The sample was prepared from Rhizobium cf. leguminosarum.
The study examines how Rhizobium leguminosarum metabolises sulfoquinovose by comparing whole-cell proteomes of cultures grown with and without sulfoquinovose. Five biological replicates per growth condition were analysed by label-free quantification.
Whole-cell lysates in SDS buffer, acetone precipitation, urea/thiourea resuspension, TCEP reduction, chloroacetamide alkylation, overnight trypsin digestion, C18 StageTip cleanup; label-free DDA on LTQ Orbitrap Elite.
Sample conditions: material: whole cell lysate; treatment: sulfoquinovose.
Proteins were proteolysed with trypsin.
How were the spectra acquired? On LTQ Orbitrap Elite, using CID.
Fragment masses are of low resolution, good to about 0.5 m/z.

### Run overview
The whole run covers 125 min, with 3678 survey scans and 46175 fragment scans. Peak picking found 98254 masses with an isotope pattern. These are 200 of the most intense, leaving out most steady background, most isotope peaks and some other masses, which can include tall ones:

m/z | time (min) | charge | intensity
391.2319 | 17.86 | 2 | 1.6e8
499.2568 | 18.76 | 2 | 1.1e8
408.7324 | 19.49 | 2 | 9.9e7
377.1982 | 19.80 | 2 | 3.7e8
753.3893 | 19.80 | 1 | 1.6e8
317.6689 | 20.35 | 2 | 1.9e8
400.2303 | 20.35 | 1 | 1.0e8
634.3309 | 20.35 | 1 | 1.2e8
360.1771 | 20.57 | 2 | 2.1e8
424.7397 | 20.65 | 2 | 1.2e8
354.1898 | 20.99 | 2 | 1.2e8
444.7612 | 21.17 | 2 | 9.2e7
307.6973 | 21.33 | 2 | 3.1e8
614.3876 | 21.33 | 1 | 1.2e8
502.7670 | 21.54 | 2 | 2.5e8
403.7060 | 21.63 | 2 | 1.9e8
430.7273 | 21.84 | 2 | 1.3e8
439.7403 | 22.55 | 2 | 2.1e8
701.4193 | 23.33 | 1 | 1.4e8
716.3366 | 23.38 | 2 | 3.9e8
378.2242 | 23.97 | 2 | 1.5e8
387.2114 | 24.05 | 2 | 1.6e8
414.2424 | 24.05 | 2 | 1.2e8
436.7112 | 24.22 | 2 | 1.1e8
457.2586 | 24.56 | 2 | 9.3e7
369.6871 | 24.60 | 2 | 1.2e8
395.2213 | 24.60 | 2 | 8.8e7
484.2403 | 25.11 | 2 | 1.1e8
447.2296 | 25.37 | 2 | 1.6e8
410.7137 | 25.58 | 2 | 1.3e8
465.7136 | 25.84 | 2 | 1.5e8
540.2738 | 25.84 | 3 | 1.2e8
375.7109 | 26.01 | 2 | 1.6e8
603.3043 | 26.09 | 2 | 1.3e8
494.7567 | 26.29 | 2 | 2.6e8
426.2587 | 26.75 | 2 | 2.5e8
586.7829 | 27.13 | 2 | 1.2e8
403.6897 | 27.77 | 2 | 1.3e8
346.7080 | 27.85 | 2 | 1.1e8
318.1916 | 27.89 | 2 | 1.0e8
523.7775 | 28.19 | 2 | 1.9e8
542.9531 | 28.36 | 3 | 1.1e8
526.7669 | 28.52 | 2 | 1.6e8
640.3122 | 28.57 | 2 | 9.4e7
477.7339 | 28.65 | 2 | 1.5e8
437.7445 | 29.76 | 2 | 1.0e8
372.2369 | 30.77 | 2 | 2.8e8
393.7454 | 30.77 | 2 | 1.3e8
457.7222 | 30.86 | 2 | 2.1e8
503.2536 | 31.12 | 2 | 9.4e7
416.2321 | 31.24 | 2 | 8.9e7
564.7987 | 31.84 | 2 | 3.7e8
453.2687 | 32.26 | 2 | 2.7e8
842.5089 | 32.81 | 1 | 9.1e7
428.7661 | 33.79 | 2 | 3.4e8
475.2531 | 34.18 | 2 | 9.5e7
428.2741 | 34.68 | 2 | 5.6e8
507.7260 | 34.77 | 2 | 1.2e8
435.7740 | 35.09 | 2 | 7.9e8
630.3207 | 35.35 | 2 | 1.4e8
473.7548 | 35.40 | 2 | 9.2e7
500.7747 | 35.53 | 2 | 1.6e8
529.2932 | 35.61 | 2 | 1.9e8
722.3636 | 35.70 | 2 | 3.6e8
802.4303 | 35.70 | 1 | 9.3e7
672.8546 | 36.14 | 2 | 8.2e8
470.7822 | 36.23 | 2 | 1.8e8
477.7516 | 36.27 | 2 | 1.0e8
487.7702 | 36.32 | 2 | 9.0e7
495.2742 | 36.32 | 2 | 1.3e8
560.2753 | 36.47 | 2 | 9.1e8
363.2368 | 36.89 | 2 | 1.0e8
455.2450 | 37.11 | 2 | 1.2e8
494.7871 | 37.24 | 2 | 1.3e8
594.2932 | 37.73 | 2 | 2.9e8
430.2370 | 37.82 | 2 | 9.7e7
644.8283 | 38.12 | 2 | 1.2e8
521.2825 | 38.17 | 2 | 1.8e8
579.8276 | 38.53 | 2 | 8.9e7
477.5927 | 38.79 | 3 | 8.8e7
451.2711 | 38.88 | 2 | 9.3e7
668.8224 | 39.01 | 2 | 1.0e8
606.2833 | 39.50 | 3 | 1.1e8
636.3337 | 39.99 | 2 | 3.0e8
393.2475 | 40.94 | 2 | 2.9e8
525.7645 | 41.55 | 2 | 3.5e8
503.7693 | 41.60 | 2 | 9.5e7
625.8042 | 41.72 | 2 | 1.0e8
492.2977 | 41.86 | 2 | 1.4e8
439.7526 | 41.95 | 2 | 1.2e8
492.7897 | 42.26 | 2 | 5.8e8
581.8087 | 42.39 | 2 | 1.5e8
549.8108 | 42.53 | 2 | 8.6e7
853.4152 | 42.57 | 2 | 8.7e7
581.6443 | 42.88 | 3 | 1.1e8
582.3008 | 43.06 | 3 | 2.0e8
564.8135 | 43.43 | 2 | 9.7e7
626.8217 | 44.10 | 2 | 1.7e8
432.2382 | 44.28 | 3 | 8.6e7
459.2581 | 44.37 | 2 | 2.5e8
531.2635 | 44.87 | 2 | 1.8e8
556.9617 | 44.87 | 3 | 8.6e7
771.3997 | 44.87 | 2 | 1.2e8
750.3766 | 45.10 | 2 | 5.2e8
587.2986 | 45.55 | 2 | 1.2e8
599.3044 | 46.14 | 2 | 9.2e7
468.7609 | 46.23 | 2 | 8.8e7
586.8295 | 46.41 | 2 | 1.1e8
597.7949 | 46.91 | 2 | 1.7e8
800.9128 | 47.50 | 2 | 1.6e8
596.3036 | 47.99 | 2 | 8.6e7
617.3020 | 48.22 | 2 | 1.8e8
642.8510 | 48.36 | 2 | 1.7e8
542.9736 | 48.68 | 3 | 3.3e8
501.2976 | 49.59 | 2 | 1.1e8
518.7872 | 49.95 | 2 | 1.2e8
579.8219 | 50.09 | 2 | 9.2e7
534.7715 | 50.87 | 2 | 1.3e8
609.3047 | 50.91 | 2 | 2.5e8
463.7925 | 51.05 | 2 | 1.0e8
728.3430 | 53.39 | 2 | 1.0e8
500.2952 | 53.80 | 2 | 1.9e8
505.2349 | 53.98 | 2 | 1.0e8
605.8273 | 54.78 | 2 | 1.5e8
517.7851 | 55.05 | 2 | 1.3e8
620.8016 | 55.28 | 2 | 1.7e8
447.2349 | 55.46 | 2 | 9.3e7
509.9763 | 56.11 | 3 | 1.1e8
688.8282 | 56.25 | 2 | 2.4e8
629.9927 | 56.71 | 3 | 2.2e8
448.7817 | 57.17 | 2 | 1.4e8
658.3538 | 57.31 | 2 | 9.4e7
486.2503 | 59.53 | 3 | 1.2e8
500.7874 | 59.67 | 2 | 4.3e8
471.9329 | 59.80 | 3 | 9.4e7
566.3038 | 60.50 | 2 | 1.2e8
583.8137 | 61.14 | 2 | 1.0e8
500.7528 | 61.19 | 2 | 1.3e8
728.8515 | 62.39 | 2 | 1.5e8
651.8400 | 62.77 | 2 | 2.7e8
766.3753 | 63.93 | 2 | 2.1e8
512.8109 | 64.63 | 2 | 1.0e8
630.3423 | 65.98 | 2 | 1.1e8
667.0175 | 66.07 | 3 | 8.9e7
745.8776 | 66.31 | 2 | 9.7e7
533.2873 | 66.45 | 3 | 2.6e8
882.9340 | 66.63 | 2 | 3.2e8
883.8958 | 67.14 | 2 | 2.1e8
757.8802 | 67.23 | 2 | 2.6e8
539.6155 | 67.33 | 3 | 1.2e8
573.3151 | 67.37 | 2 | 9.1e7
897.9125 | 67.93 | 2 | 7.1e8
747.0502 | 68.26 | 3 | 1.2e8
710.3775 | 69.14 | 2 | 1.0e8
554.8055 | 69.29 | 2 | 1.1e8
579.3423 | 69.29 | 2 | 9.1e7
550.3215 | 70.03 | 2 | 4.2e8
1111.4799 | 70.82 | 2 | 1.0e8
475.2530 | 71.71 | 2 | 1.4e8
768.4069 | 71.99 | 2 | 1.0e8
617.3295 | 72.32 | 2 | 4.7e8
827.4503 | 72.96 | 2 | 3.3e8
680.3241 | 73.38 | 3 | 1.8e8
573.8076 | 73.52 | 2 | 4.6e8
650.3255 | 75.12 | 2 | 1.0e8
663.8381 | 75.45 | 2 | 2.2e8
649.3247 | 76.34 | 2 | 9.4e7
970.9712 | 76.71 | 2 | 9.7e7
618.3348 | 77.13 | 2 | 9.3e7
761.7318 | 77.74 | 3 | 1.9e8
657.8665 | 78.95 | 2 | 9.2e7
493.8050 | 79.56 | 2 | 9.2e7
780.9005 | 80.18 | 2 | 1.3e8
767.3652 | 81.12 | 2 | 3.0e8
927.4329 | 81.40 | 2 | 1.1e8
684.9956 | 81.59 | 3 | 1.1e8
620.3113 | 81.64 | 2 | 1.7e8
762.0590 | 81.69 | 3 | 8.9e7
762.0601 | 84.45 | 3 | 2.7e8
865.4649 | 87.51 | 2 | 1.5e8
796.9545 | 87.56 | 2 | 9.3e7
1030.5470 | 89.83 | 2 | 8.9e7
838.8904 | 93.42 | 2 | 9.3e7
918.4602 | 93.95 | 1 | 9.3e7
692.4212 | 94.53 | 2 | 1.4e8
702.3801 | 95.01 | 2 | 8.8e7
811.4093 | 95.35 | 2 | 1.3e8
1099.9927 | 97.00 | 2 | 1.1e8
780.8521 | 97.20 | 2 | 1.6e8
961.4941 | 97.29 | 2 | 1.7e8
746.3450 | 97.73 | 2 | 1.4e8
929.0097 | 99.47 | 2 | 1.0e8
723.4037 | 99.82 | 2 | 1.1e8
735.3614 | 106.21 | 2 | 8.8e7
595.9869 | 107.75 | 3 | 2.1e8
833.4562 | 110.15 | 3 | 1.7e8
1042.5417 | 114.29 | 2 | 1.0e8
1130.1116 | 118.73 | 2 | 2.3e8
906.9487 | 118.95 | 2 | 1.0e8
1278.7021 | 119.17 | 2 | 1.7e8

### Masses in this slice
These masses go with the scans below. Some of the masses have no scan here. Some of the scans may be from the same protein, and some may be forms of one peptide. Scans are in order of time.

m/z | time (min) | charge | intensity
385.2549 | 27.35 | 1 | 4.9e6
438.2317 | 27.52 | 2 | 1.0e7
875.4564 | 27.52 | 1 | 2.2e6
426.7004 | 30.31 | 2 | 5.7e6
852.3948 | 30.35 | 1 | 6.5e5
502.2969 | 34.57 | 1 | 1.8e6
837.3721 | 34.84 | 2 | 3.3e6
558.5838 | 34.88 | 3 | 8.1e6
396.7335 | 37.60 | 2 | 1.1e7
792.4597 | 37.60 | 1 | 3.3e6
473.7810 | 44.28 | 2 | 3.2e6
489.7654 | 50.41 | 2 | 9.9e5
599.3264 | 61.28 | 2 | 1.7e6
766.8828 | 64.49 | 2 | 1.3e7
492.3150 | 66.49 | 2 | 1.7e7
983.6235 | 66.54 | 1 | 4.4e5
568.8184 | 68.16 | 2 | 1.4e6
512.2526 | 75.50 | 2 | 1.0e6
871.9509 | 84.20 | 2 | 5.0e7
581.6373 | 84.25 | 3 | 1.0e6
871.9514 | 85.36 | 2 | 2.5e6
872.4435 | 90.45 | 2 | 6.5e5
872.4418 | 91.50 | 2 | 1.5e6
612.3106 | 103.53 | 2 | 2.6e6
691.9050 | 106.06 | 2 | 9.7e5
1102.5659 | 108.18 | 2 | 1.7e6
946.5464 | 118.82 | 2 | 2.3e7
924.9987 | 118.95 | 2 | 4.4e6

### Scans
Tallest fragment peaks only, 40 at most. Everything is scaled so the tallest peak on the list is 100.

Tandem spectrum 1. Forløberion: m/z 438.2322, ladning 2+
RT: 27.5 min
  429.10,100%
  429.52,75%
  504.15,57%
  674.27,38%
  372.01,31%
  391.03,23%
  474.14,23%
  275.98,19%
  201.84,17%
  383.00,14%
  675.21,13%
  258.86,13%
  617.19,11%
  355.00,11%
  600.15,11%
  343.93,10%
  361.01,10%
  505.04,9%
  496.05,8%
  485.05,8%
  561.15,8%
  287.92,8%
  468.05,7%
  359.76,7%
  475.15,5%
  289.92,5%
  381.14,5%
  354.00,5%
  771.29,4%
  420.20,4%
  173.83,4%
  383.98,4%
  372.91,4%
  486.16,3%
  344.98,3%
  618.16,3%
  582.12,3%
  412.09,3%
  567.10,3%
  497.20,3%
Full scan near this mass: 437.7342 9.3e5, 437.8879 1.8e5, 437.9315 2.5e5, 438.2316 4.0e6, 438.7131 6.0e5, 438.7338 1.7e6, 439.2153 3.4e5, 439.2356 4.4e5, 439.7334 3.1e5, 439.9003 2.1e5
What each peak is: [(275.98, "y(2)"), (391.03, "y(3)"), (504.15, "y(4)"), (617.19, "y(5)"), (674.27, "y(6)"), (381.14, "y(7) 2+"), (201.84, "b(2)"), (258.86, "b(3)"), (372.01, "b(4)"), (485.05, "b(5)"), (600.15, "b(6)"), (354.00, "b(4)-H2O"), (355.00, "b(4)-NH3"), (468.05, "b(5)-NH3"), (582.12, "b(6)-H2O"), (173.83, "a(2)"), (429.10, "precursor-H2O 2+"), (372.91, "b(4) isotope"), (505.04, "y(4) isotope"), (618.16, "y(5) isotope"), (675.21, "y(6) isotope")]
Match: NSGLLDTR 0.99
Source protein: Sugar ABC transporter permease (A4U53_04610, A0A179BH09, Rhizobium leguminosarum)

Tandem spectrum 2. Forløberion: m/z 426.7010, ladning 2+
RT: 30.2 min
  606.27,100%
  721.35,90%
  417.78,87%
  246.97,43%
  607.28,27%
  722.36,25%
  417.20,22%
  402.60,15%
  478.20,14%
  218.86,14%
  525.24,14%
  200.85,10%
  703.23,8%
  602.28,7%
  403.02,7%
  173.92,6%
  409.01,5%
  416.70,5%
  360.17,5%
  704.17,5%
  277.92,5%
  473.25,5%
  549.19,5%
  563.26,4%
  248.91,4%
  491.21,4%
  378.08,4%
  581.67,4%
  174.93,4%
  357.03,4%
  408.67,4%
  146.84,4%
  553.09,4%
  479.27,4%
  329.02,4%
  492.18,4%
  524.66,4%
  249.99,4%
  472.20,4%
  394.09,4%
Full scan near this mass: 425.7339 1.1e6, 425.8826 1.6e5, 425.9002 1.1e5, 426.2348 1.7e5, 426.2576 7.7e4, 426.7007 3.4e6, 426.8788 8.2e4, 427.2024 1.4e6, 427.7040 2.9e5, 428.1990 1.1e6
What each peak is: [(478.20, "y(4)"), (549.19, "y(5)"), (606.27, "y(6)"), (721.35, "y(7)"), (246.97, "b(2)"), (703.23, "y(7)-H2O"), (357.03, "b(4)-H2O"), (218.86, "a(2)"), (417.78, "precursor-H2O 2+"), (479.27, "y(4) isotope"), (607.28, "y(6) isotope"), (722.36, "y(7) isotope")]
Match: MDGASLMK 0.99
Source protein: Sugar ABC transporter permease (A4U53_04610, A0A179BH09, Rhizobium leguminosarum)

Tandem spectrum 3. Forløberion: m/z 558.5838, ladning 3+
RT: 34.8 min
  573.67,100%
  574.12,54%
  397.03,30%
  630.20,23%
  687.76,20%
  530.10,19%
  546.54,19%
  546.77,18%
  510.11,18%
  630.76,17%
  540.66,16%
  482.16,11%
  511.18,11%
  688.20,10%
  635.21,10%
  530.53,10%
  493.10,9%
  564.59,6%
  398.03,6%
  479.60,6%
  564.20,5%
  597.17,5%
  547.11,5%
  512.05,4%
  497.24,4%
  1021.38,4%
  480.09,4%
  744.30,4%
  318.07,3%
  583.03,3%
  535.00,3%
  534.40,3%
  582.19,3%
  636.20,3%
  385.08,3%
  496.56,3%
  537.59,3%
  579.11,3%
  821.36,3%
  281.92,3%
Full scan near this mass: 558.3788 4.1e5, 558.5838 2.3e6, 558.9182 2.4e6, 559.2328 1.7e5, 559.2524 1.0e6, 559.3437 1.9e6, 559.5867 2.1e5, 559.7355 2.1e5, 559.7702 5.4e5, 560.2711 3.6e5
What each peak is: [(493.10, "y(4)"), (564.20, "y(5)"), (635.21, "y(6)"), (318.07, "y(6) 2+"), (821.36, "y(8)"), (479.60, "y(9) 2+"), (530.10, "y(10) 2+"), (573.67, "y(11) 2+"), (630.20, "y(12) 2+"), (687.76, "y(13) 2+"), (744.30, "y(14) 2+"), (397.03, "b(4)-H2O"), (510.11, "b(5)-H2O"), (597.17, "b(6)-H2O"), (1021.38, "b(10)-H2O"), (546.77, "b(11)-H2O 2+"), (582.19, "b(12)-H2O 2+"), (398.03, "b(4)-H2O isotope"), (636.20, "y(6) isotope")]
Match: EGLDLSTHGEAAYHSS 0.99
Source protein: Ammonium transporter (ELH90_24440, A0A7M3E0X7, Rhizobium leguminosarum)

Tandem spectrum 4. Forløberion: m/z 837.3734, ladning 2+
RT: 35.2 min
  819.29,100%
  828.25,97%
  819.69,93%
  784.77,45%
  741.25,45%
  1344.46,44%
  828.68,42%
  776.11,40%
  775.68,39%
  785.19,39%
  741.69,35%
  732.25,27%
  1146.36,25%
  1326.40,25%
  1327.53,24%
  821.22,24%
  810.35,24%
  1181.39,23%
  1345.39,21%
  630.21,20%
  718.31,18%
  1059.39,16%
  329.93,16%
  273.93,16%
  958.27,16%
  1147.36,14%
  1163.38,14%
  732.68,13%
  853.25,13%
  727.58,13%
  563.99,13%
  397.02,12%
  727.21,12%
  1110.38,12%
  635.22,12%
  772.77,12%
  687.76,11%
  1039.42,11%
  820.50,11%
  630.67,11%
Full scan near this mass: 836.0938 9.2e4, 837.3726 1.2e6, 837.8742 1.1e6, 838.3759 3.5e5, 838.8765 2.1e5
The same neutral mass as scan 3, at another charge and at about the same time. Recurring here: scan 3's y(5), y(6), y(8), y(12) 2+ and y(13) 2+.
What each peak is: [(329.93, "y(3)"), (563.99, "y(5)"), (635.22, "y(6)"), (821.22, "y(8)"), (958.27, "y(9)"), (1059.39, "y(10)"), (1146.36, "y(11)"), (630.21, "y(12) 2+"), (687.76, "y(13) 2+"), (772.77, "y(15) 2+"), (853.25, "b(8)"), (1039.42, "b(10)"), (1110.38, "b(11)"), (1181.39, "b(12)"), (1344.46, "b(13)"), (741.25, "b(14) 2+"), (784.77, "b(15) 2+"), (397.02, "b(4)-H2O"), (1163.38, "b(12)-H2O"), (1326.40, "b(13)-H2O"), (828.25, "precursor-H2O 2+"), (1147.36, "y(11) isotope"), (1327.53, "b(13)-H2O isotope"), (1345.39, "b(13) isotope")]
Match: EGLDLSTHGEAAYHSS 0.99
Source protein: Ammonium transporter (ELH90_24440, A0A7M3E0X7, Rhizobium leguminosarum)

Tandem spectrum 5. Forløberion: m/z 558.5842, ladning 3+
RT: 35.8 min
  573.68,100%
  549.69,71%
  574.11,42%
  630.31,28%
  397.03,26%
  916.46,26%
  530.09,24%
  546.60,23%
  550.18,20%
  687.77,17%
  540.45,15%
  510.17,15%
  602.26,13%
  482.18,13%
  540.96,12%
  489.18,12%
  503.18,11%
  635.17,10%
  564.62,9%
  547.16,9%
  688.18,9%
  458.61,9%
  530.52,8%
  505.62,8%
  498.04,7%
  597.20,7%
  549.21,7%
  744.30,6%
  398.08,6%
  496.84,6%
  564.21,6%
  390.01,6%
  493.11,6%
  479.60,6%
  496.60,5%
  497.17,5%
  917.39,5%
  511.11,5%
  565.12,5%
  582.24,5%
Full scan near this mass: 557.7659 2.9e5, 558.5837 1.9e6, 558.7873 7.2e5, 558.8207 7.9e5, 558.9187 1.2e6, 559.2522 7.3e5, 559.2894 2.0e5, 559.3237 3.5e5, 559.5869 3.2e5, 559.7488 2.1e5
The same precursor as scan 3. Shared peaks include scan 3's y(5), y(6), y(9) 2+, y(10) 2+, y(11) 2+, y(12) 2+, y(13) 2+ and y(14) 2+.
What each peak is: [(493.11, "y(4)"), (564.21, "y(5)"), (635.17, "y(6)"), (479.60, "y(9) 2+"), (530.09, "y(10) 2+"), (573.68, "y(11) 2+"), (630.31, "y(12) 2+"), (687.77, "y(13) 2+"), (744.30, "y(14) 2+"), (510.17, "b(5)-H2O"), (597.20, "b(6)-H2O"), (582.24, "b(12)-H2O 2+"), (511.11, "b(5)-H2O isotope")]
Match: EGLDLSTHGEAAYHSS 0.99
Source protein: Ammonium transporter (ELH90_24440, A0A7M3E0X7, Rhizobium leguminosarum)

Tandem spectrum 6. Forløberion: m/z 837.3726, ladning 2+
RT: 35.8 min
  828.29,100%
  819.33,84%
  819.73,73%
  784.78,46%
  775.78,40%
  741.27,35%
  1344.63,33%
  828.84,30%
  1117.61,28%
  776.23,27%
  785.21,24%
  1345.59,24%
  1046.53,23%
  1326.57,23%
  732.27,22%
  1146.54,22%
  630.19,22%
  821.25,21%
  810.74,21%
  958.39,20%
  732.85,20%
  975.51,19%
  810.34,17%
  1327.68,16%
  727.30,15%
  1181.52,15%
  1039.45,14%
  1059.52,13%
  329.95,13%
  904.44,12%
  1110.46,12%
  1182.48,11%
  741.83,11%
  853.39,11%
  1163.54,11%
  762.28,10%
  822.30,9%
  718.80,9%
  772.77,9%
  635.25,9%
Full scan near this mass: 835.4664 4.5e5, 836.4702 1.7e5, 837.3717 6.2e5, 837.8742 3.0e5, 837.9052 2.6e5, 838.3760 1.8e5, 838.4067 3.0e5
The same precursor as scan 4. The peaks in common include that scan's b(15) 2+, y(3), y(6), y(8), y(9), y(10), y(11) and y(15) 2+.
What each peak is: [(329.95, "y(3)"), (635.25, "y(6)"), (821.25, "y(8)"), (958.39, "y(9)"), (1059.52, "y(10)"), (1146.54, "y(11)"), (772.77, "y(15) 2+"), (853.39, "b(8)"), (1039.45, "b(10)"), (1110.46, "b(11)"), (1181.52, "b(12)"), (1344.63, "b(13)"), (741.27, "b(14) 2+"), (784.78, "b(15) 2+"), (1163.54, "b(12)-H2O"), (1326.57, "b(13)-H2O"), (828.29, "precursor-H2O 2+"), (822.30, "y(8) isotope"), (1182.48, "b(12) isotope"), (1327.68, "b(13)-H2O isotope"), (1345.59, "b(13) isotope")]
Match: EGLDLSTHGEAAYHSS 0.99
Source protein: Ammonium transporter (ELH90_24440, A0A7M3E0X7, Rhizobium leguminosarum)

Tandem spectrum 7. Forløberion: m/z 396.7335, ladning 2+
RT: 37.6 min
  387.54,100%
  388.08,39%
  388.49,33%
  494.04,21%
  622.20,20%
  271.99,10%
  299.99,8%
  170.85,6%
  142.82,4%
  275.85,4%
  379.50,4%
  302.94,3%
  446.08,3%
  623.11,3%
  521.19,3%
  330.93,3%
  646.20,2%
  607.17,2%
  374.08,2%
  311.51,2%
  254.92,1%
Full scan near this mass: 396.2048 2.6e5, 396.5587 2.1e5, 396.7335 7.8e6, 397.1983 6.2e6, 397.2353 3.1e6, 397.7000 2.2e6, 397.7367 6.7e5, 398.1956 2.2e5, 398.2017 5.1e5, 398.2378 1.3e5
What each peak is: [(374.08, "y(4)"), (521.19, "y(5)"), (622.20, "y(6)"), (170.85, "b(2)"), (271.99, "b(3)"), (646.20, "b(7)"), (299.99, "y(3)-NH3"), (387.54, "precursor-H2O 2+"), (623.11, "y(6) isotope")]
Match: GLTFGAVK 0.95
Source protein: Sugar ABC transporter permease (A4U53_04610, A0A179BH09, Rhizobium leguminosarum)

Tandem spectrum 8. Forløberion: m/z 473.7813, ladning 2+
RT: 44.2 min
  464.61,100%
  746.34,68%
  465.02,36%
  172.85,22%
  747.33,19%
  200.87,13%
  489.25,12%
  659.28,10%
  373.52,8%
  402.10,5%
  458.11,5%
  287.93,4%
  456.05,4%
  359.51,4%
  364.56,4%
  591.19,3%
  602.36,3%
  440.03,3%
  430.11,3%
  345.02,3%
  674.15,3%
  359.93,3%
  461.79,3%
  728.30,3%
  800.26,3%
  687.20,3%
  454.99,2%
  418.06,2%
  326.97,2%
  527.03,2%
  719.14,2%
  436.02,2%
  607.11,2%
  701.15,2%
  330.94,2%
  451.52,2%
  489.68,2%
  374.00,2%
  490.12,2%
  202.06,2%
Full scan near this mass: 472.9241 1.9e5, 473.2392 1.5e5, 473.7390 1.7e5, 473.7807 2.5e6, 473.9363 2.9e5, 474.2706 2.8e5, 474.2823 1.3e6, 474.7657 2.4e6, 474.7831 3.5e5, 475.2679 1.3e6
What each peak is: [(418.06, "y(4)"), (489.25, "y(5)"), (172.85, "b(2)"), (345.02, "b(4)"), (458.11, "b(5)"), (687.20, "b(8)"), (800.26, "b(9)"), (326.97, "b(4)-H2O"), (440.03, "b(5)-H2O"), (430.11, "a(5)"), (659.28, "a(8)"), (464.61, "precursor-H2O 2+")]
Match: ATTALATGLK 0.70; or another sequence or form 0.30
Source protein: Methyl-accepting chemotaxis protein (GGE66_006484, A0A7W7E2Q6, Rhizobium leguminosarum), if the peptide is right

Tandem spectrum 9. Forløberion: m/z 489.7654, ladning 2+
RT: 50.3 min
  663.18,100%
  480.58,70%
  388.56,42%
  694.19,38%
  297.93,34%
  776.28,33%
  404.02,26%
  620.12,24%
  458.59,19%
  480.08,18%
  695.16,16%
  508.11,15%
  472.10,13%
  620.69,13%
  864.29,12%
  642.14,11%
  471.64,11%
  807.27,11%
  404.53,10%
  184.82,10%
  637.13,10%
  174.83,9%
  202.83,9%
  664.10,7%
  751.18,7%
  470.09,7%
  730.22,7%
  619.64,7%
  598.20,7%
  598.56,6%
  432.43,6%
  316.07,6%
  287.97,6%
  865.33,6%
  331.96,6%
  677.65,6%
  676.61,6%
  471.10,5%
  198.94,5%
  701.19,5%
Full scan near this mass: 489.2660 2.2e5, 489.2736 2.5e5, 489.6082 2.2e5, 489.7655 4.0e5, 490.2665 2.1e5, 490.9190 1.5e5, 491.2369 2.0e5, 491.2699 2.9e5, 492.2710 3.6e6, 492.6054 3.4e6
What each peak is: [(663.18, "y(5)"), (331.96, "y(5) 2+"), (776.28, "y(6)"), (388.56, "y(6) 2+"), (202.83, "b(2)"), (316.07, "b(3)"), (184.82, "b(2)-H2O"), (297.93, "b(3)-H2O"), (174.83, "y(1) or a(2)"), (480.58, "precursor-H2O 2+"), (664.10, "y(5) isotope")]
Match: TTLPDYLR 0.45; or another sequence or form 0.55
Source protein: Indoleacetamide hydrolase (HLI17_01585, A0A7Y2R0B1, Rhizobium laguerreae), if the peptide is right

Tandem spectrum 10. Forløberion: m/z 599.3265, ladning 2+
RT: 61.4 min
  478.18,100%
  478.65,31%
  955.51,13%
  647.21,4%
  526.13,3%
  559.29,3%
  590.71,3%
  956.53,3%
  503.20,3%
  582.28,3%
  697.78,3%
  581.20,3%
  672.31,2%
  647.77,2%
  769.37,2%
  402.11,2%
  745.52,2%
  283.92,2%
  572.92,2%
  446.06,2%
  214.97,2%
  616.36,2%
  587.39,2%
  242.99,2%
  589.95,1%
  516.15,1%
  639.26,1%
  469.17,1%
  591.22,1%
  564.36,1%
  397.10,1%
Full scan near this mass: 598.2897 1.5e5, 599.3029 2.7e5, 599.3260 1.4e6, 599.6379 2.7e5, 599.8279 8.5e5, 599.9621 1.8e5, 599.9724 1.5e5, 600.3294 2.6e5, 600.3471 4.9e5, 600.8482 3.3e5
What each peak is: [(559.29, "y(5)"), (672.31, "y(6)"), (955.51, "y(9)"), (478.18, "y(9) 2+"), (526.13, "b(5)"), (639.26, "b(6)"), (956.53, "y(9) isotope")]
Match: EIPGEILEAAR 0.99
Source protein: Sugar ABC transporter permease (A4U53_04610, A0A179BH09, Rhizobium leguminosarum)

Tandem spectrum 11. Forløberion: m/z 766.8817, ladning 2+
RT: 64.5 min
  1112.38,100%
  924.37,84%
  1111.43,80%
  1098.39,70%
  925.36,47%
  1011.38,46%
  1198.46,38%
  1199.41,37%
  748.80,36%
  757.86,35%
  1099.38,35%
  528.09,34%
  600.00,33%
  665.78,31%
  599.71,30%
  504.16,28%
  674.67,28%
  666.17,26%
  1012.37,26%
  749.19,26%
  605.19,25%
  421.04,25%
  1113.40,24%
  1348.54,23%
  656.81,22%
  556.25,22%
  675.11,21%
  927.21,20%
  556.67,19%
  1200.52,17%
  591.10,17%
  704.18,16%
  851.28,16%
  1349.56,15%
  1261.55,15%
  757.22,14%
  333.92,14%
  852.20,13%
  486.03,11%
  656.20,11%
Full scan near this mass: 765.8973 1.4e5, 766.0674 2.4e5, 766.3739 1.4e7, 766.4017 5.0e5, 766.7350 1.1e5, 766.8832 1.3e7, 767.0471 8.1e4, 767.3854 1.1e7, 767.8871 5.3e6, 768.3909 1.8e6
What each peak is: [(528.09, "y(4)"), (924.37, "y(8)"), (1011.38, "y(9)"), (1098.39, "y(10)"), (1261.55, "y(11)"), (1348.54, "y(12)"), (674.67, "y(12) 2+"), (504.16, "b(5)-H2O"), (591.10, "b(6)-H2O"), (757.86, "precursor-H2O 2+"), (925.36, "y(8) isotope"), (1012.37, "y(9) isotope"), (1099.38, "y(10) isotope"), (1349.56, "y(12) isotope")]
Match: IASYSSPEGLFYAK 0.90; or GYLSPYFVTNQDK at M+1 0.05
Source protein: Sugar ABC transporter permease (A4U53_04610, A0A179BH09, Rhizobium leguminosarum)

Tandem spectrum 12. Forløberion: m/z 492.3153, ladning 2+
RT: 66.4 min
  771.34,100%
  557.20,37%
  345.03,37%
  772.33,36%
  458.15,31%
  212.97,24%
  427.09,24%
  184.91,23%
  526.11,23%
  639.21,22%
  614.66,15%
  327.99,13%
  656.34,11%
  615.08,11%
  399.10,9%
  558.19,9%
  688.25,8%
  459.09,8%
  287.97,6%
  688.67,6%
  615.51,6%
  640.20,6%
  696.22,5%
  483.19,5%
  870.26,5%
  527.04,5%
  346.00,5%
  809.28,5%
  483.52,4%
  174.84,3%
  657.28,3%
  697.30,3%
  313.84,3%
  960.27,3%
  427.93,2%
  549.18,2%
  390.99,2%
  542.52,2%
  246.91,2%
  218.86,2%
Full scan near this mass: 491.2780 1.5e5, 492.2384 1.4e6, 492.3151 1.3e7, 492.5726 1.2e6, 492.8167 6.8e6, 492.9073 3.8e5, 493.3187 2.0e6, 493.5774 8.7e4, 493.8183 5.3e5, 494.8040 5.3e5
What each peak is: [(174.84, "y(1)"), (287.97, "y(2)"), (345.03, "y(3)"), (458.15, "y(4)"), (557.20, "y(5)"), (656.34, "y(6)"), (771.34, "y(7)"), (870.26, "y(8)"), (212.97, "b(2)"), (327.99, "b(3)"), (427.09, "b(4)"), (526.11, "b(5)"), (639.21, "b(6)"), (696.22, "b(7)"), (809.28, "b(8)"), (184.91, "a(2)"), (399.10, "a(4)"), (483.19, "precursor-H2O 2+"), (427.93, "b(4) isotope"), (459.09, "y(4) isotope"), (527.04, "b(5) isotope"), (558.19, "y(5) isotope"), (640.20, "b(6) isotope"), (657.28, "y(6) isotope"), (697.30, "b(7) isotope"), (772.33, "y(7) isotope")]
Match: IVDVVIGLR 0.99
Source protein: Ammonium transporter (ELH90_24440, A0A7M3E0X7, Rhizobium leguminosarum)

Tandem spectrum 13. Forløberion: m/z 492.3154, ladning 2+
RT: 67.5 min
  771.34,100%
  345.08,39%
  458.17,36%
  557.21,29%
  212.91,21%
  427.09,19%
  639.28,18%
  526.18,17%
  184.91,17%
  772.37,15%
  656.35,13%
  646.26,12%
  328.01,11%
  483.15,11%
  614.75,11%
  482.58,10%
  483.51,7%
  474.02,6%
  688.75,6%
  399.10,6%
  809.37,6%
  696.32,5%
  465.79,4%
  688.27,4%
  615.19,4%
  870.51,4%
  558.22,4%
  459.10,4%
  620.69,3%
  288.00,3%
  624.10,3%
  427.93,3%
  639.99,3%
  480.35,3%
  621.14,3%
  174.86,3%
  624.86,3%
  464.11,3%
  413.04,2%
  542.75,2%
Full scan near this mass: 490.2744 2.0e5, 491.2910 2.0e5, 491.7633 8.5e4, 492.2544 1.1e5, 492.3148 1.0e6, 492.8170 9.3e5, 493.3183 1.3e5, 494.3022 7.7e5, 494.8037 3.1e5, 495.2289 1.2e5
The same precursor as scan 12. The peaks in common include that scan's y(1), y(2), y(3), y(4), y(5), y(6), y(7) and y(8).
What each peak is: [(174.86, "y(1)"), (288.00, "y(2)"), (345.08, "y(3)"), (458.17, "y(4)"), (557.21, "y(5)"), (656.35, "y(6)"), (771.34, "y(7)"), (870.51, "y(8)"), (212.91, "b(2)"), (328.01, "b(3)"), (427.09, "b(4)"), (526.18, "b(5)"), (639.28, "b(6)"), (696.32, "b(7)"), (809.37, "b(8)"), (184.91, "a(2)"), (399.10, "a(4)"), (483.15, "precursor-H2O 2+"), (427.93, "b(4) isotope"), (459.10, "y(4) isotope"), (558.22, "y(5) isotope"), (772.37, "y(7) isotope")]
Match: IVDVVIGLR 0.99
Source protein: Ammonium transporter (ELH90_24440, A0A7M3E0X7, Rhizobium leguminosarum)

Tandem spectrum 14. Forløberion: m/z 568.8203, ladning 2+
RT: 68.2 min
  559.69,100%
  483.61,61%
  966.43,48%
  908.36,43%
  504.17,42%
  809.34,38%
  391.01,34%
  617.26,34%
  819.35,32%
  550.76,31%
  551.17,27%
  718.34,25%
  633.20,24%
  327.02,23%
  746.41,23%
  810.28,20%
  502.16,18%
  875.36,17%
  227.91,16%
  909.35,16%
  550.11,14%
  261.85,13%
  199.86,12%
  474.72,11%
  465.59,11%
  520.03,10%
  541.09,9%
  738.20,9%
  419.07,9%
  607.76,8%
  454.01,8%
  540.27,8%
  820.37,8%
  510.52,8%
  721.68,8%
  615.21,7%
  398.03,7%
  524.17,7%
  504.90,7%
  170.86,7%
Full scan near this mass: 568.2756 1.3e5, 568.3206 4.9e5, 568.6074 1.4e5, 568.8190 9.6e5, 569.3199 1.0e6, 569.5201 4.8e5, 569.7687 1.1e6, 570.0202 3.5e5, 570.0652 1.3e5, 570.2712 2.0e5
What each peak is: [(391.01, "y(3)"), (504.17, "y(4)"), (617.26, "y(5)"), (718.34, "y(6)"), (819.35, "y(7)"), (966.43, "y(8)"), (483.61, "y(8) 2+"), (170.86, "b(2)"), (419.07, "b(4)"), (520.03, "b(5)"), (633.20, "b(6)"), (746.41, "b(7)"), (875.36, "b(8)"), (474.72, "y(8)-H2O 2+"), (524.17, "y(9)-H2O 2+"), (502.16, "b(5)-H2O"), (615.21, "b(6)-H2O"), (559.69, "precursor-H2O 2+"), (820.37, "y(7) isotope")]
Match: AVFTTLLESR 0.99
Source protein: Indoleacetamide hydrolase (HLI17_01585, A0A7Y2R0B1, Rhizobium laguerreae)

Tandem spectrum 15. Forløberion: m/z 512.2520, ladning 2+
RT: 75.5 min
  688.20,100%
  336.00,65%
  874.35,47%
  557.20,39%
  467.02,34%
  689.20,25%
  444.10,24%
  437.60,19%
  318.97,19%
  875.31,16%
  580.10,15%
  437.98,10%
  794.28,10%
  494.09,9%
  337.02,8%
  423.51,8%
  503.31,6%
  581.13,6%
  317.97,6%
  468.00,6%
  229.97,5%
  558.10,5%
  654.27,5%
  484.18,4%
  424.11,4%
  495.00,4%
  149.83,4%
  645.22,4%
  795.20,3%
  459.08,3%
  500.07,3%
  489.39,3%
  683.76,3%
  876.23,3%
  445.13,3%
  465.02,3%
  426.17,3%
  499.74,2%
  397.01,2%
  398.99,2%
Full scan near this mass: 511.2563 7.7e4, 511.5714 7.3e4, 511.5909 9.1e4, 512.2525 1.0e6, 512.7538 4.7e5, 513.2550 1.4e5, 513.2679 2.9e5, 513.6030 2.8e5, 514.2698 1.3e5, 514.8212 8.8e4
What each peak is: [(149.83, "y(1)"), (336.00, "y(2)"), (467.02, "y(3)"), (580.10, "y(4)"), (794.28, "y(6)"), (229.97, "b(2)"), (444.10, "b(4)"), (557.20, "b(5)"), (688.20, "b(6)"), (874.35, "b(7)"), (437.60, "b(7) 2+"), (317.97, "y(2)-H2O"), (318.97, "y(2)-NH3"), (426.17, "b(4)-H2O"), (445.13, "b(4) isotope"), (468.00, "y(3) isotope"), (558.10, "b(5) isotope"), (581.13, "y(4) isotope"), (689.20, "b(6) isotope"), (795.20, "y(6) isotope"), (875.31, "b(7) isotope")]
Match: TKDVLMWM 0.99
Source protein: Sugar ABC transporter permease (A4U53_04610, A0A179BH09, Rhizobium leguminosarum)

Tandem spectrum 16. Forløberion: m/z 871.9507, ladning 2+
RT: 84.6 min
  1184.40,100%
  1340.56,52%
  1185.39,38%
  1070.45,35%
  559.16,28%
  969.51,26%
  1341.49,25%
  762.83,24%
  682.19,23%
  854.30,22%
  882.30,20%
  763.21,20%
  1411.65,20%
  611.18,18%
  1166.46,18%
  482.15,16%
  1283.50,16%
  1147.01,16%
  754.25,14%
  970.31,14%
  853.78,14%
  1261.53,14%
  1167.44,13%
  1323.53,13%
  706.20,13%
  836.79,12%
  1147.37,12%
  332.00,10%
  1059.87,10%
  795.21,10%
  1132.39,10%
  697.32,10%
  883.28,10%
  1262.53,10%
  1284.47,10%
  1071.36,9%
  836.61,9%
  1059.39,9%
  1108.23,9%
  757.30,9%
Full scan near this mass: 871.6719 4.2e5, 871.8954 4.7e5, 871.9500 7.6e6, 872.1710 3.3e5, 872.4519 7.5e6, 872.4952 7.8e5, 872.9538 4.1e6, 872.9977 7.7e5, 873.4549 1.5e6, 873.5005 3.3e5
What each peak is: [(482.15, "y(4)"), (611.18, "y(5)"), (682.19, "y(6)"), (795.21, "y(7)"), (882.30, "y(8)"), (969.51, "y(9)"), (1070.45, "y(10)"), (1184.40, "y(11)"), (1283.50, "y(12)"), (1340.56, "y(13)"), (1411.65, "y(14)"), (706.20, "y(14) 2+"), (762.83, "y(15) 2+"), (836.79, "y(16) 2+"), (332.00, "b(3)"), (559.16, "b(6)"), (1132.39, "b(12)"), (1261.53, "b(13)"), (1166.46, "y(11)-H2O"), (1323.53, "y(13)-NH3"), (757.30, "b(8)-NH3"), (883.28, "y(8) isotope"), (970.31, "y(9) isotope"), (1071.36, "y(10) isotope"), (1185.39, "y(11) isotope"), (1262.53, "b(13) isotope"), (1284.47, "y(12) isotope"), (1341.49, "y(13) isotope")]
Match: AFLAGVNTSSLAETFSK 0.99
Source protein: Ammonium transporter (ELH90_24440, A0A7M3E0X7, Rhizobium leguminosarum)

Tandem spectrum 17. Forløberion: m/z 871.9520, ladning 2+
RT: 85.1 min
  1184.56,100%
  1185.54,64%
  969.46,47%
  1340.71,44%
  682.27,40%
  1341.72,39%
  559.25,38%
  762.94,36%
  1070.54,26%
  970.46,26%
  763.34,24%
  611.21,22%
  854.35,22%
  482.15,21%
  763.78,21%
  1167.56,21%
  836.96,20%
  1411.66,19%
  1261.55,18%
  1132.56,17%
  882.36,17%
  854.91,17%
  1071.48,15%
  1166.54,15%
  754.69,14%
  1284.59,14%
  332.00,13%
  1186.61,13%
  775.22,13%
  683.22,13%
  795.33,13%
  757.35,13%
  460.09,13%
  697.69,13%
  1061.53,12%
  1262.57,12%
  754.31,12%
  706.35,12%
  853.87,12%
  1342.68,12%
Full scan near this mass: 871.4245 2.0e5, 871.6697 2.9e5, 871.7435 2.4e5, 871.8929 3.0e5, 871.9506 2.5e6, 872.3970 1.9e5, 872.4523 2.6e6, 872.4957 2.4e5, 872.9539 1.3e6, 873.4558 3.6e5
Same precursor as scan 16. The peaks in common include scan 16's y(8), y(9), y(10), y(11), y(13), y(14), y(14) 2+ and y(15) 2+.
What each peak is: [(482.15, "y(4)"), (611.21, "y(5)"), (682.27, "y(6)"), (795.33, "y(7)"), (882.36, "y(8)"), (969.46, "y(9)"), (1070.54, "y(10)"), (1184.56, "y(11)"), (1340.71, "y(13)"), (1411.66, "y(14)"), (706.35, "y(14) 2+"), (762.94, "y(15) 2+"), (332.00, "b(3)"), (460.09, "b(5)"), (559.25, "b(6)"), (1061.53, "b(11)"), (1132.56, "b(12)"), (1261.55, "b(13)"), (1166.54, "y(11)-H2O"), (1167.56, "y(11)-NH3"), (757.35, "b(8)-NH3"), (683.22, "y(6) isotope"), (970.46, "y(9) isotope"), (1071.48, "y(10) isotope"), (1185.54, "y(11) isotope"), (1262.57, "b(13) isotope"), (1341.72, "y(13) isotope")]
Match: AFLAGVNTSSLAETFSK 0.99
Source protein: Ammonium transporter (ELH90_24440, A0A7M3E0X7, Rhizobium leguminosarum)

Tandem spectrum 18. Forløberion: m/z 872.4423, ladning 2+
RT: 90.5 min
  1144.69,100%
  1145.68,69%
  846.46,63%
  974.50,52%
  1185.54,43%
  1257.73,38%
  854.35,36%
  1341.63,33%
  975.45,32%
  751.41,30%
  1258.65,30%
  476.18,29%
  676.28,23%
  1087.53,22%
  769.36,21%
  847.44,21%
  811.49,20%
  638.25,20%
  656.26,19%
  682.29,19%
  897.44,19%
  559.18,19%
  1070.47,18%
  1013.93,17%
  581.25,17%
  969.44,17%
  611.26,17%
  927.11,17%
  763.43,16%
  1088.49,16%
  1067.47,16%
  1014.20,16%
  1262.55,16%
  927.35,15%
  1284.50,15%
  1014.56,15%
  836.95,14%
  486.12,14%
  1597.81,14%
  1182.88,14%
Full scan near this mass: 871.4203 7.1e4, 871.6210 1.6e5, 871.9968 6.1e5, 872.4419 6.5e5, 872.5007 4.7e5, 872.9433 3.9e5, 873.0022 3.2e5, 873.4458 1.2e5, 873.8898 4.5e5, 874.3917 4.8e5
Compared with scan 17, the neutral mass is about 0.98 Da heavier. Shared peaks include scan 17's b(6), y(5), y(6), y(9), y(10) and y(15) 2+.
What each peak is: [(611.26, "y(5)"), (682.29, "y(6)"), (969.44, "y(9)"), (1070.47, "y(10)"), (1185.54, "y(11)"), (1284.50, "y(12)"), (1341.63, "y(13)"), (763.43, "y(15) 2+"), (836.95, "y(16) 2+"), (559.18, "b(6)"), (1262.55, "b(13)"), (1597.81, "b(16)"), (476.18, "y(9)-H2O 2+"), (656.26, "b(7)-H2O")]
Match: AFLAGVN[Deamidated]TSSLAETFSK 0.95
Source protein: Ammonium transporter (ELH90_24440, A0A7M3E0X7, Rhizobium leguminosarum)

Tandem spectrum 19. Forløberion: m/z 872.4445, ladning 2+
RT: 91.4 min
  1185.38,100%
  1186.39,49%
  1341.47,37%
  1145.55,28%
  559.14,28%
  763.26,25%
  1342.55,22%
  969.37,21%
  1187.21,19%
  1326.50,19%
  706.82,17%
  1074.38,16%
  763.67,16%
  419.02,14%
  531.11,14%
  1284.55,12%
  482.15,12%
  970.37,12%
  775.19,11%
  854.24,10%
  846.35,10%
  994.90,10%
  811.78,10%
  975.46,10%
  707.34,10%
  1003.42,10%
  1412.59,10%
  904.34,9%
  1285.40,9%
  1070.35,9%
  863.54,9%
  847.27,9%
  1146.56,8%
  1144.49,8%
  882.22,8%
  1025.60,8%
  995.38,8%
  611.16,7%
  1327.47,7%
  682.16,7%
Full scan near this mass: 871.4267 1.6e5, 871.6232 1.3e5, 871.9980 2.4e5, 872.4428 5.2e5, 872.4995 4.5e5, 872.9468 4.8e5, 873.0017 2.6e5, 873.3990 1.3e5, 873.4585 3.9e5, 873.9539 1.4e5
The same precursor as scan 18. Shared peaks include that scan's y(5), y(6), y(9), y(10), y(11), y(12), y(13) and y(15) 2+.
What each peak is: [(482.15, "y(4)"), (611.16, "y(5)"), (682.16, "y(6)"), (882.22, "y(8)"), (969.37, "y(9)"), (1070.35, "y(10)"), (1185.38, "y(11)"), (1284.55, "y(12)"), (1341.47, "y(13)"), (1412.59, "y(14)"), (706.82, "y(14) 2+"), (763.26, "y(15) 2+"), (559.14, "b(6)"), (775.19, "b(8)"), (531.11, "a(6)"), (863.54, "precursor-H2O 2+"), (970.37, "y(9) isotope"), (1186.39, "y(11) isotope"), (1285.40, "y(12) isotope"), (1342.55, "y(13) isotope")]
Match: AFLAGVN[Deamidated]TSSLAETFSK 0.98
Source protein: Ammonium transporter (ELH90_24440, A0A7M3E0X7, Rhizobium leguminosarum)

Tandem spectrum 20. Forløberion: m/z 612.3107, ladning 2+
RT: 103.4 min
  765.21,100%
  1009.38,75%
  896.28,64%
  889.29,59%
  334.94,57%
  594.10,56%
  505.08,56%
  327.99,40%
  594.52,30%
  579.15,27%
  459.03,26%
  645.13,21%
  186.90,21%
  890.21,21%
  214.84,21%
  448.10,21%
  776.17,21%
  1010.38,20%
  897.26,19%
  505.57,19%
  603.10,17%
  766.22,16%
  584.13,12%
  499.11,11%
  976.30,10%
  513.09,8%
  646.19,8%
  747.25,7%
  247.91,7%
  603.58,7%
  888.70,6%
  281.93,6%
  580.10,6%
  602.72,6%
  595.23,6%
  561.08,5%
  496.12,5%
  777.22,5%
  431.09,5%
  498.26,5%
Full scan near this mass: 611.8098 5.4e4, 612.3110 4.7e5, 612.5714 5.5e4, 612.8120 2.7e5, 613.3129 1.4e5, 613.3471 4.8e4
What each peak is: [(247.91, "y(2)"), (334.94, "y(3)"), (448.10, "y(4)"), (579.15, "y(5)"), (765.21, "y(6)"), (896.28, "y(7)"), (1009.38, "y(8)"), (505.08, "y(8) 2+"), (214.84, "b(2)"), (327.99, "b(3)"), (459.03, "b(4)"), (645.13, "b(5)"), (776.17, "b(6)"), (889.29, "b(7)"), (976.30, "b(8)"), (561.08, "y(5)-H2O"), (747.25, "y(6)-H2O"), (496.12, "y(8)-H2O 2+"), (186.90, "a(2)"), (603.10, "precursor-H2O 2+"), (580.10, "y(5) isotope"), (646.19, "b(5) isotope"), (766.22, "y(6) isotope"), (777.22, "b(6) isotope"), (890.21, "b(7) isotope"), (897.26, "y(7) isotope"), (1010.38, "y(8) isotope")]
Match: DVLMWMLSTK 0.99
Source protein: Sugar ABC transporter permease (A4U53_04610, A0A179BH09, Rhizobium leguminosarum)

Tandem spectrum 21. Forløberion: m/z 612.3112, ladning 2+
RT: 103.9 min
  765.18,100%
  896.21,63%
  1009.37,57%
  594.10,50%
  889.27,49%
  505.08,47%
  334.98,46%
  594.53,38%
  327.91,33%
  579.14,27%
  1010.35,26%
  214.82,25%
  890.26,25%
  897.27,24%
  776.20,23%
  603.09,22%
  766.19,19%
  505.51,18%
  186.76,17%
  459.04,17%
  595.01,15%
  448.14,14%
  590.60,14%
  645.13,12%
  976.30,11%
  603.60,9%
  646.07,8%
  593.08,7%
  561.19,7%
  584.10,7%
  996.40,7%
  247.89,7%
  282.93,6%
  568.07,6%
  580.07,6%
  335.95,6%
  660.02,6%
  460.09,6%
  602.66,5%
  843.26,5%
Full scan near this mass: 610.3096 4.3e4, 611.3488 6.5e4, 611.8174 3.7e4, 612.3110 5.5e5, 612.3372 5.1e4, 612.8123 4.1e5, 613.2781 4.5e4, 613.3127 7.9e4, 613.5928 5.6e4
The same precursor as scan 20. The peaks in common include that scan's y(2), y(3), y(4), y(5), y(6), y(7), y(8) and y(8) 2+.
What each peak is: [(247.89, "y(2)"), (334.98, "y(3)"), (448.14, "y(4)"), (579.14, "y(5)"), (765.18, "y(6)"), (896.21, "y(7)"), (1009.37, "y(8)"), (505.08, "y(8) 2+"), (214.82, "b(2)"), (327.91, "b(3)"), (459.04, "b(4)"), (645.13, "b(5)"), (776.20, "b(6)"), (889.27, "b(7)"), (976.30, "b(8)"), (561.19, "y(5)-H2O"), (603.09, "precursor-H2O 2+"), (460.09, "b(4) isotope"), (580.07, "y(5) isotope"), (766.19, "y(6) isotope"), (890.26, "b(7) isotope"), (897.27, "y(7) isotope"), (1010.35, "y(8) isotope")]
Match: DVLMWMLSTK 0.99
Source protein: Sugar ABC transporter permease (A4U53_04610, A0A179BH09, Rhizobium leguminosarum)

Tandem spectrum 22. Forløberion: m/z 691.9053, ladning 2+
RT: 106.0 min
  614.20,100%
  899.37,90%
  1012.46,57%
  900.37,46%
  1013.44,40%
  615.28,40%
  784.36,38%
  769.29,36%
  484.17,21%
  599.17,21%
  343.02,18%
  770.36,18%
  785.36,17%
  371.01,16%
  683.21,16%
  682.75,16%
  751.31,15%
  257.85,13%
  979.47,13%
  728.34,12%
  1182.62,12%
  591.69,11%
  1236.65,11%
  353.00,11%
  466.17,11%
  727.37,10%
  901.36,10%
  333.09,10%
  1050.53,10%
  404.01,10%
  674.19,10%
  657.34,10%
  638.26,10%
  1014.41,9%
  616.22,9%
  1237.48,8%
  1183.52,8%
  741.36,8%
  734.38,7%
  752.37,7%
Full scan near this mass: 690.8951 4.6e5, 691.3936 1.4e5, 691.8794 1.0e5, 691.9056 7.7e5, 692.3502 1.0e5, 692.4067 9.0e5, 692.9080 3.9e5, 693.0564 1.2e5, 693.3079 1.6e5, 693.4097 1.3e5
What each peak is: [(333.09, "y(2)"), (404.01, "y(3)"), (614.20, "y(5)"), (727.37, "y(6)"), (784.36, "y(7)"), (899.37, "y(8)"), (1012.46, "y(9)"), (1182.62, "y(11)"), (591.69, "y(11) 2+"), (371.01, "b(4)"), (484.17, "b(5)"), (599.17, "b(6)"), (769.29, "b(8)"), (979.47, "b(10)"), (1050.53, "b(11)"), (1236.65, "b(12)"), (353.00, "b(4)-H2O"), (466.17, "b(5)-H2O"), (638.26, "b(7)-H2O"), (751.31, "b(8)-H2O"), (343.02, "a(4)"), (741.36, "a(8)"), (682.75, "precursor-H2O 2+"), (615.28, "y(5) isotope"), (752.37, "b(8)-H2O isotope"), (770.36, "b(8) isotope"), (785.36, "y(7) isotope"), (900.37, "y(8) isotope"), (1013.44, "y(9) isotope"), (1183.52, "y(11) isotope"), (1237.48, "b(12) isotope")]
Match: SLGLLDGIPIAWK 0.99
Source protein: Indoleacetamide hydrolase (HLI17_01585, A0A7Y2R0B1, Rhizobium laguerreae)

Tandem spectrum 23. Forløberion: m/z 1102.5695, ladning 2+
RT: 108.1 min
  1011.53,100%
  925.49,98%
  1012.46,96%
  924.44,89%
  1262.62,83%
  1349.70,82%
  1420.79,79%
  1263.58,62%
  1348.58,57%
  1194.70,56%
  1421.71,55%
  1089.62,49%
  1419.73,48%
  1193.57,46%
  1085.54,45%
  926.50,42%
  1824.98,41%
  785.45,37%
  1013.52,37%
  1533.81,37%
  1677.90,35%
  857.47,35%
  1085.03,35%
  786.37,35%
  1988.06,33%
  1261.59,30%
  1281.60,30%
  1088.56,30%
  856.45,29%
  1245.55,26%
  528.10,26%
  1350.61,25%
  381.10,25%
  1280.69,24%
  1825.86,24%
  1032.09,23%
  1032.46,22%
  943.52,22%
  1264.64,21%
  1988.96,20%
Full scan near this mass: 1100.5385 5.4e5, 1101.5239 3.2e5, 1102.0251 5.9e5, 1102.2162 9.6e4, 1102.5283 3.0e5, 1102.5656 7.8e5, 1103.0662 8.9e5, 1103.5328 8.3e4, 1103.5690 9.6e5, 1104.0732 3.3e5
Relative to scan 11, the neutral mass is about 671.38 Da heavier. Shared peaks include scan 11's y(4), y(8), y(9), y(11) and y(12).
What each peak is: [(381.10, "y(3)"), (528.10, "y(4)"), (924.44, "y(8)"), (1011.53, "y(9)"), (1261.59, "y(11)"), (1348.58, "y(12)"), (1419.73, "y(13)"), (785.45, "b(8)"), (856.45, "b(9)"), (943.52, "b(10)"), (1193.57, "b(12)"), (1280.69, "b(13)"), (925.49, "b(10)-H2O"), (1088.56, "b(11)-H2O"), (1262.62, "b(13)-H2O"), (926.50, "b(10)-H2O isotope"), (1263.58, "b(13)-H2O isotope")]
Match: AAPLTAFIASYSSPEGLFYAK 0.90
Source protein: Sugar ABC transporter permease (A4U53_04610, A0A179BH09, Rhizobium leguminosarum)

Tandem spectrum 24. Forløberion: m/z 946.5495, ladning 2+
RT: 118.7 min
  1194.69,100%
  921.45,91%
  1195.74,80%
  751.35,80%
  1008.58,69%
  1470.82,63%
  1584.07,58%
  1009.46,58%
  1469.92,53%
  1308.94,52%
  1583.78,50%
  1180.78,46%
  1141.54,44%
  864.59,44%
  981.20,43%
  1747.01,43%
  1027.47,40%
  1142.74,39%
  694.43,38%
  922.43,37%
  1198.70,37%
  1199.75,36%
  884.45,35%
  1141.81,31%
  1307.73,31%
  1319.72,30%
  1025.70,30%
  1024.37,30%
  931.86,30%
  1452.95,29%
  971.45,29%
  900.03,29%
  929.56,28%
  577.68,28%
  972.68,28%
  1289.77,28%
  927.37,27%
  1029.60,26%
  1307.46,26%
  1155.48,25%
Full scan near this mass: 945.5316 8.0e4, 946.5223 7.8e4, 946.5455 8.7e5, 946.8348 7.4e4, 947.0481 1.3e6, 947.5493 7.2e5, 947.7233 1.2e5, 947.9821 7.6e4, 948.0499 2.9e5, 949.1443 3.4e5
What each peak is: [(694.43, "y(6)"), (751.35, "y(7)"), (864.59, "y(8)"), (921.45, "y(9)"), (1008.58, "y(10)"), (1194.69, "y(11)"), (1307.73, "y(12)"), (884.45, "b(8)"), (971.45, "b(9)"), (1141.54, "b(11)"), (1198.70, "b(12)"), (1469.92, "b(15)"), (1289.77, "y(12)-H2O"), (1180.78, "b(12)-H2O"), (922.43, "y(9) isotope"), (1195.74, "y(11) isotope")]
Match: GVLTTLLWSGIGSAILYK 0.90
Source protein: Ammonium transporter (ELH90_24440, A0A7M3E0X7, Rhizobium leguminosarum)

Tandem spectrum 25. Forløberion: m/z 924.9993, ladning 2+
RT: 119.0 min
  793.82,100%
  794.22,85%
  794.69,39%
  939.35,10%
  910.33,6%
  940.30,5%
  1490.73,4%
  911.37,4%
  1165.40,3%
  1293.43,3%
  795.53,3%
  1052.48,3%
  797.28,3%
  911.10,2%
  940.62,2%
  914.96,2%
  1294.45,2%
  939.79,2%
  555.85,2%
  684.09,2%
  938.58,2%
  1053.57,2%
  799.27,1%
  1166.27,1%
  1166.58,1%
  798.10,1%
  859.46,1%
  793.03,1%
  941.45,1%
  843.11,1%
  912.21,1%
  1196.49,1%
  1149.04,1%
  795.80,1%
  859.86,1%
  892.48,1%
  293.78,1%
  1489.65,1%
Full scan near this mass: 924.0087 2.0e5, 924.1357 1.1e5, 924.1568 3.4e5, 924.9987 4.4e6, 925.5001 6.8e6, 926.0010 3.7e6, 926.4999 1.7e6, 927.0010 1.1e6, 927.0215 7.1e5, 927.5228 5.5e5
What each peak is: [(939.35, "y(7)"), (1052.48, "y(8)"), (1165.40, "y(9)"), (1293.43, "y(11)"), (793.82, "y(14) 2+"), (797.28, "b(8)"), (910.33, "b(9)"), (798.10, "b(8) isotope"), (1053.57, "y(8) isotope"), (1166.27, "y(9) isotope"), (1294.45, "y(11) isotope")]
Match: MMPPVGALIPIYLMFR 0.90
Source protein: Sugar ABC transporter permease (A4U53_04610, A0A179BH09, Rhizobium leguminosarum)

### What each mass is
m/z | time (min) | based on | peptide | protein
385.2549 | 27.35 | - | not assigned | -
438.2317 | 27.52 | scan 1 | NSGLLDTR | Sugar ABC transporter permease (A0A179BH09)
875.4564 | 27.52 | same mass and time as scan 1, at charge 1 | NSGLLDTR | Sugar ABC transporter permease (A0A179BH09)
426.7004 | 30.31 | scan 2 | MDGASLMK | Sugar ABC transporter permease (A0A179BH09)
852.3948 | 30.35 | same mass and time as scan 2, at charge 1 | MDGASLMK | Sugar ABC transporter permease (A0A179BH09)
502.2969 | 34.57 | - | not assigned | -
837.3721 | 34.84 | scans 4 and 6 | EGLDLSTHGEAAYHSS | Ammonium transporter (A0A7M3E0X7)
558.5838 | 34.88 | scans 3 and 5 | EGLDLSTHGEAAYHSS | Ammonium transporter (A0A7M3E0X7)
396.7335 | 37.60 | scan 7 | GLTFGAVK | Sugar ABC transporter permease (A0A179BH09)
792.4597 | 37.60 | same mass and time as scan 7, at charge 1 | GLTFGAVK | Sugar ABC transporter permease (A0A179BH09)
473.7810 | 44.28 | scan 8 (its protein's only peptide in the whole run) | ATTALATGLK (uncertain) | Methyl-accepting chemotaxis protein (A0A7W7E2Q6), if the peptide is right (rests on one peptide)
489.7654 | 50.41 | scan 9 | TTLPDYLR (only a guess) | Indoleacetamide hydrolase (A0A7Y2R0B1), if the peptide is right
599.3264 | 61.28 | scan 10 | EIPGEILEAAR | Sugar ABC transporter permease (A0A179BH09)
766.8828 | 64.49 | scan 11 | IASYSSPEGLFYAK | Sugar ABC transporter permease (A0A179BH09)
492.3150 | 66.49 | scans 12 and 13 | IVDVVIGLR | Ammonium transporter (A0A7M3E0X7)
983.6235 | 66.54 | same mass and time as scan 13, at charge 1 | IVDVVIGLR | Ammonium transporter (A0A7M3E0X7)
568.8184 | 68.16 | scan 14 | AVFTTLLESR | Indoleacetamide hydrolase (A0A7Y2R0B1)
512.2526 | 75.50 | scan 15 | TKDVLMWM | Sugar ABC transporter permease (A0A179BH09)
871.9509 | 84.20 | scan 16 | AFLAGVNTSSLAETFSK | Ammonium transporter (A0A7M3E0X7)
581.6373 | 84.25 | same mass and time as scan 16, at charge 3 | AFLAGVNTSSLAETFSK | Ammonium transporter (A0A7M3E0X7)
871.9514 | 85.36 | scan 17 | AFLAGVNTSSLAETFSK | Ammonium transporter (A0A7M3E0X7)
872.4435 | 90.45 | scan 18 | AFLAGVN[Deamidated]TSSLAETFSK | Ammonium transporter (A0A7M3E0X7)
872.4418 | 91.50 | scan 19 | AFLAGVN[Deamidated]TSSLAETFSK | Ammonium transporter (A0A7M3E0X7)
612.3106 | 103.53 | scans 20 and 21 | DVLMWMLSTK | Sugar ABC transporter permease (A0A179BH09)
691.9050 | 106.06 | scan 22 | SLGLLDGIPIAWK | Indoleacetamide hydrolase (A0A7Y2R0B1)
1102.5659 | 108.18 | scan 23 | AAPLTAFIASYSSPEGLFYAK | Sugar ABC transporter permease (A0A179BH09)
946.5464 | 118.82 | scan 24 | GVLTTLLWSGIGSAILYK | Ammonium transporter (A0A7M3E0X7)
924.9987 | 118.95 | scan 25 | MMPPVGALIPIYLMFR | Sugar ABC transporter permease (A0A179BH09)

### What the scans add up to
- Scans 1, 2, 7, 10, 11, 15, 20, 21, 23 and 25: 9 peptides of Sugar ABC transporter permease (A4U53_04610, A0A179BH09, Rhizobium leguminosarum). These scans cover residues 105-140, 165-183, 223-243 and 269-276 of its 276 residues.
- Scans 3, 4, 5, 6, 12, 13, 16, 17, 18, 19 and 24: 4 peptides of Ammonium transporter (ELH90_24440, A0A7M3E0X7, Rhizobium leguminosarum). These scans cover residues 126-142, 428-454 and 462-477 of its 477 residues.
- Scans 14 and 22: 2 peptides of Indoleacetamide hydrolase (HLI17_01585, A0A7Y2R0B1, Rhizobium laguerreae). These scans cover residues 42-51 and 68-80 of its 456 residues. Scan 9 may belong here too.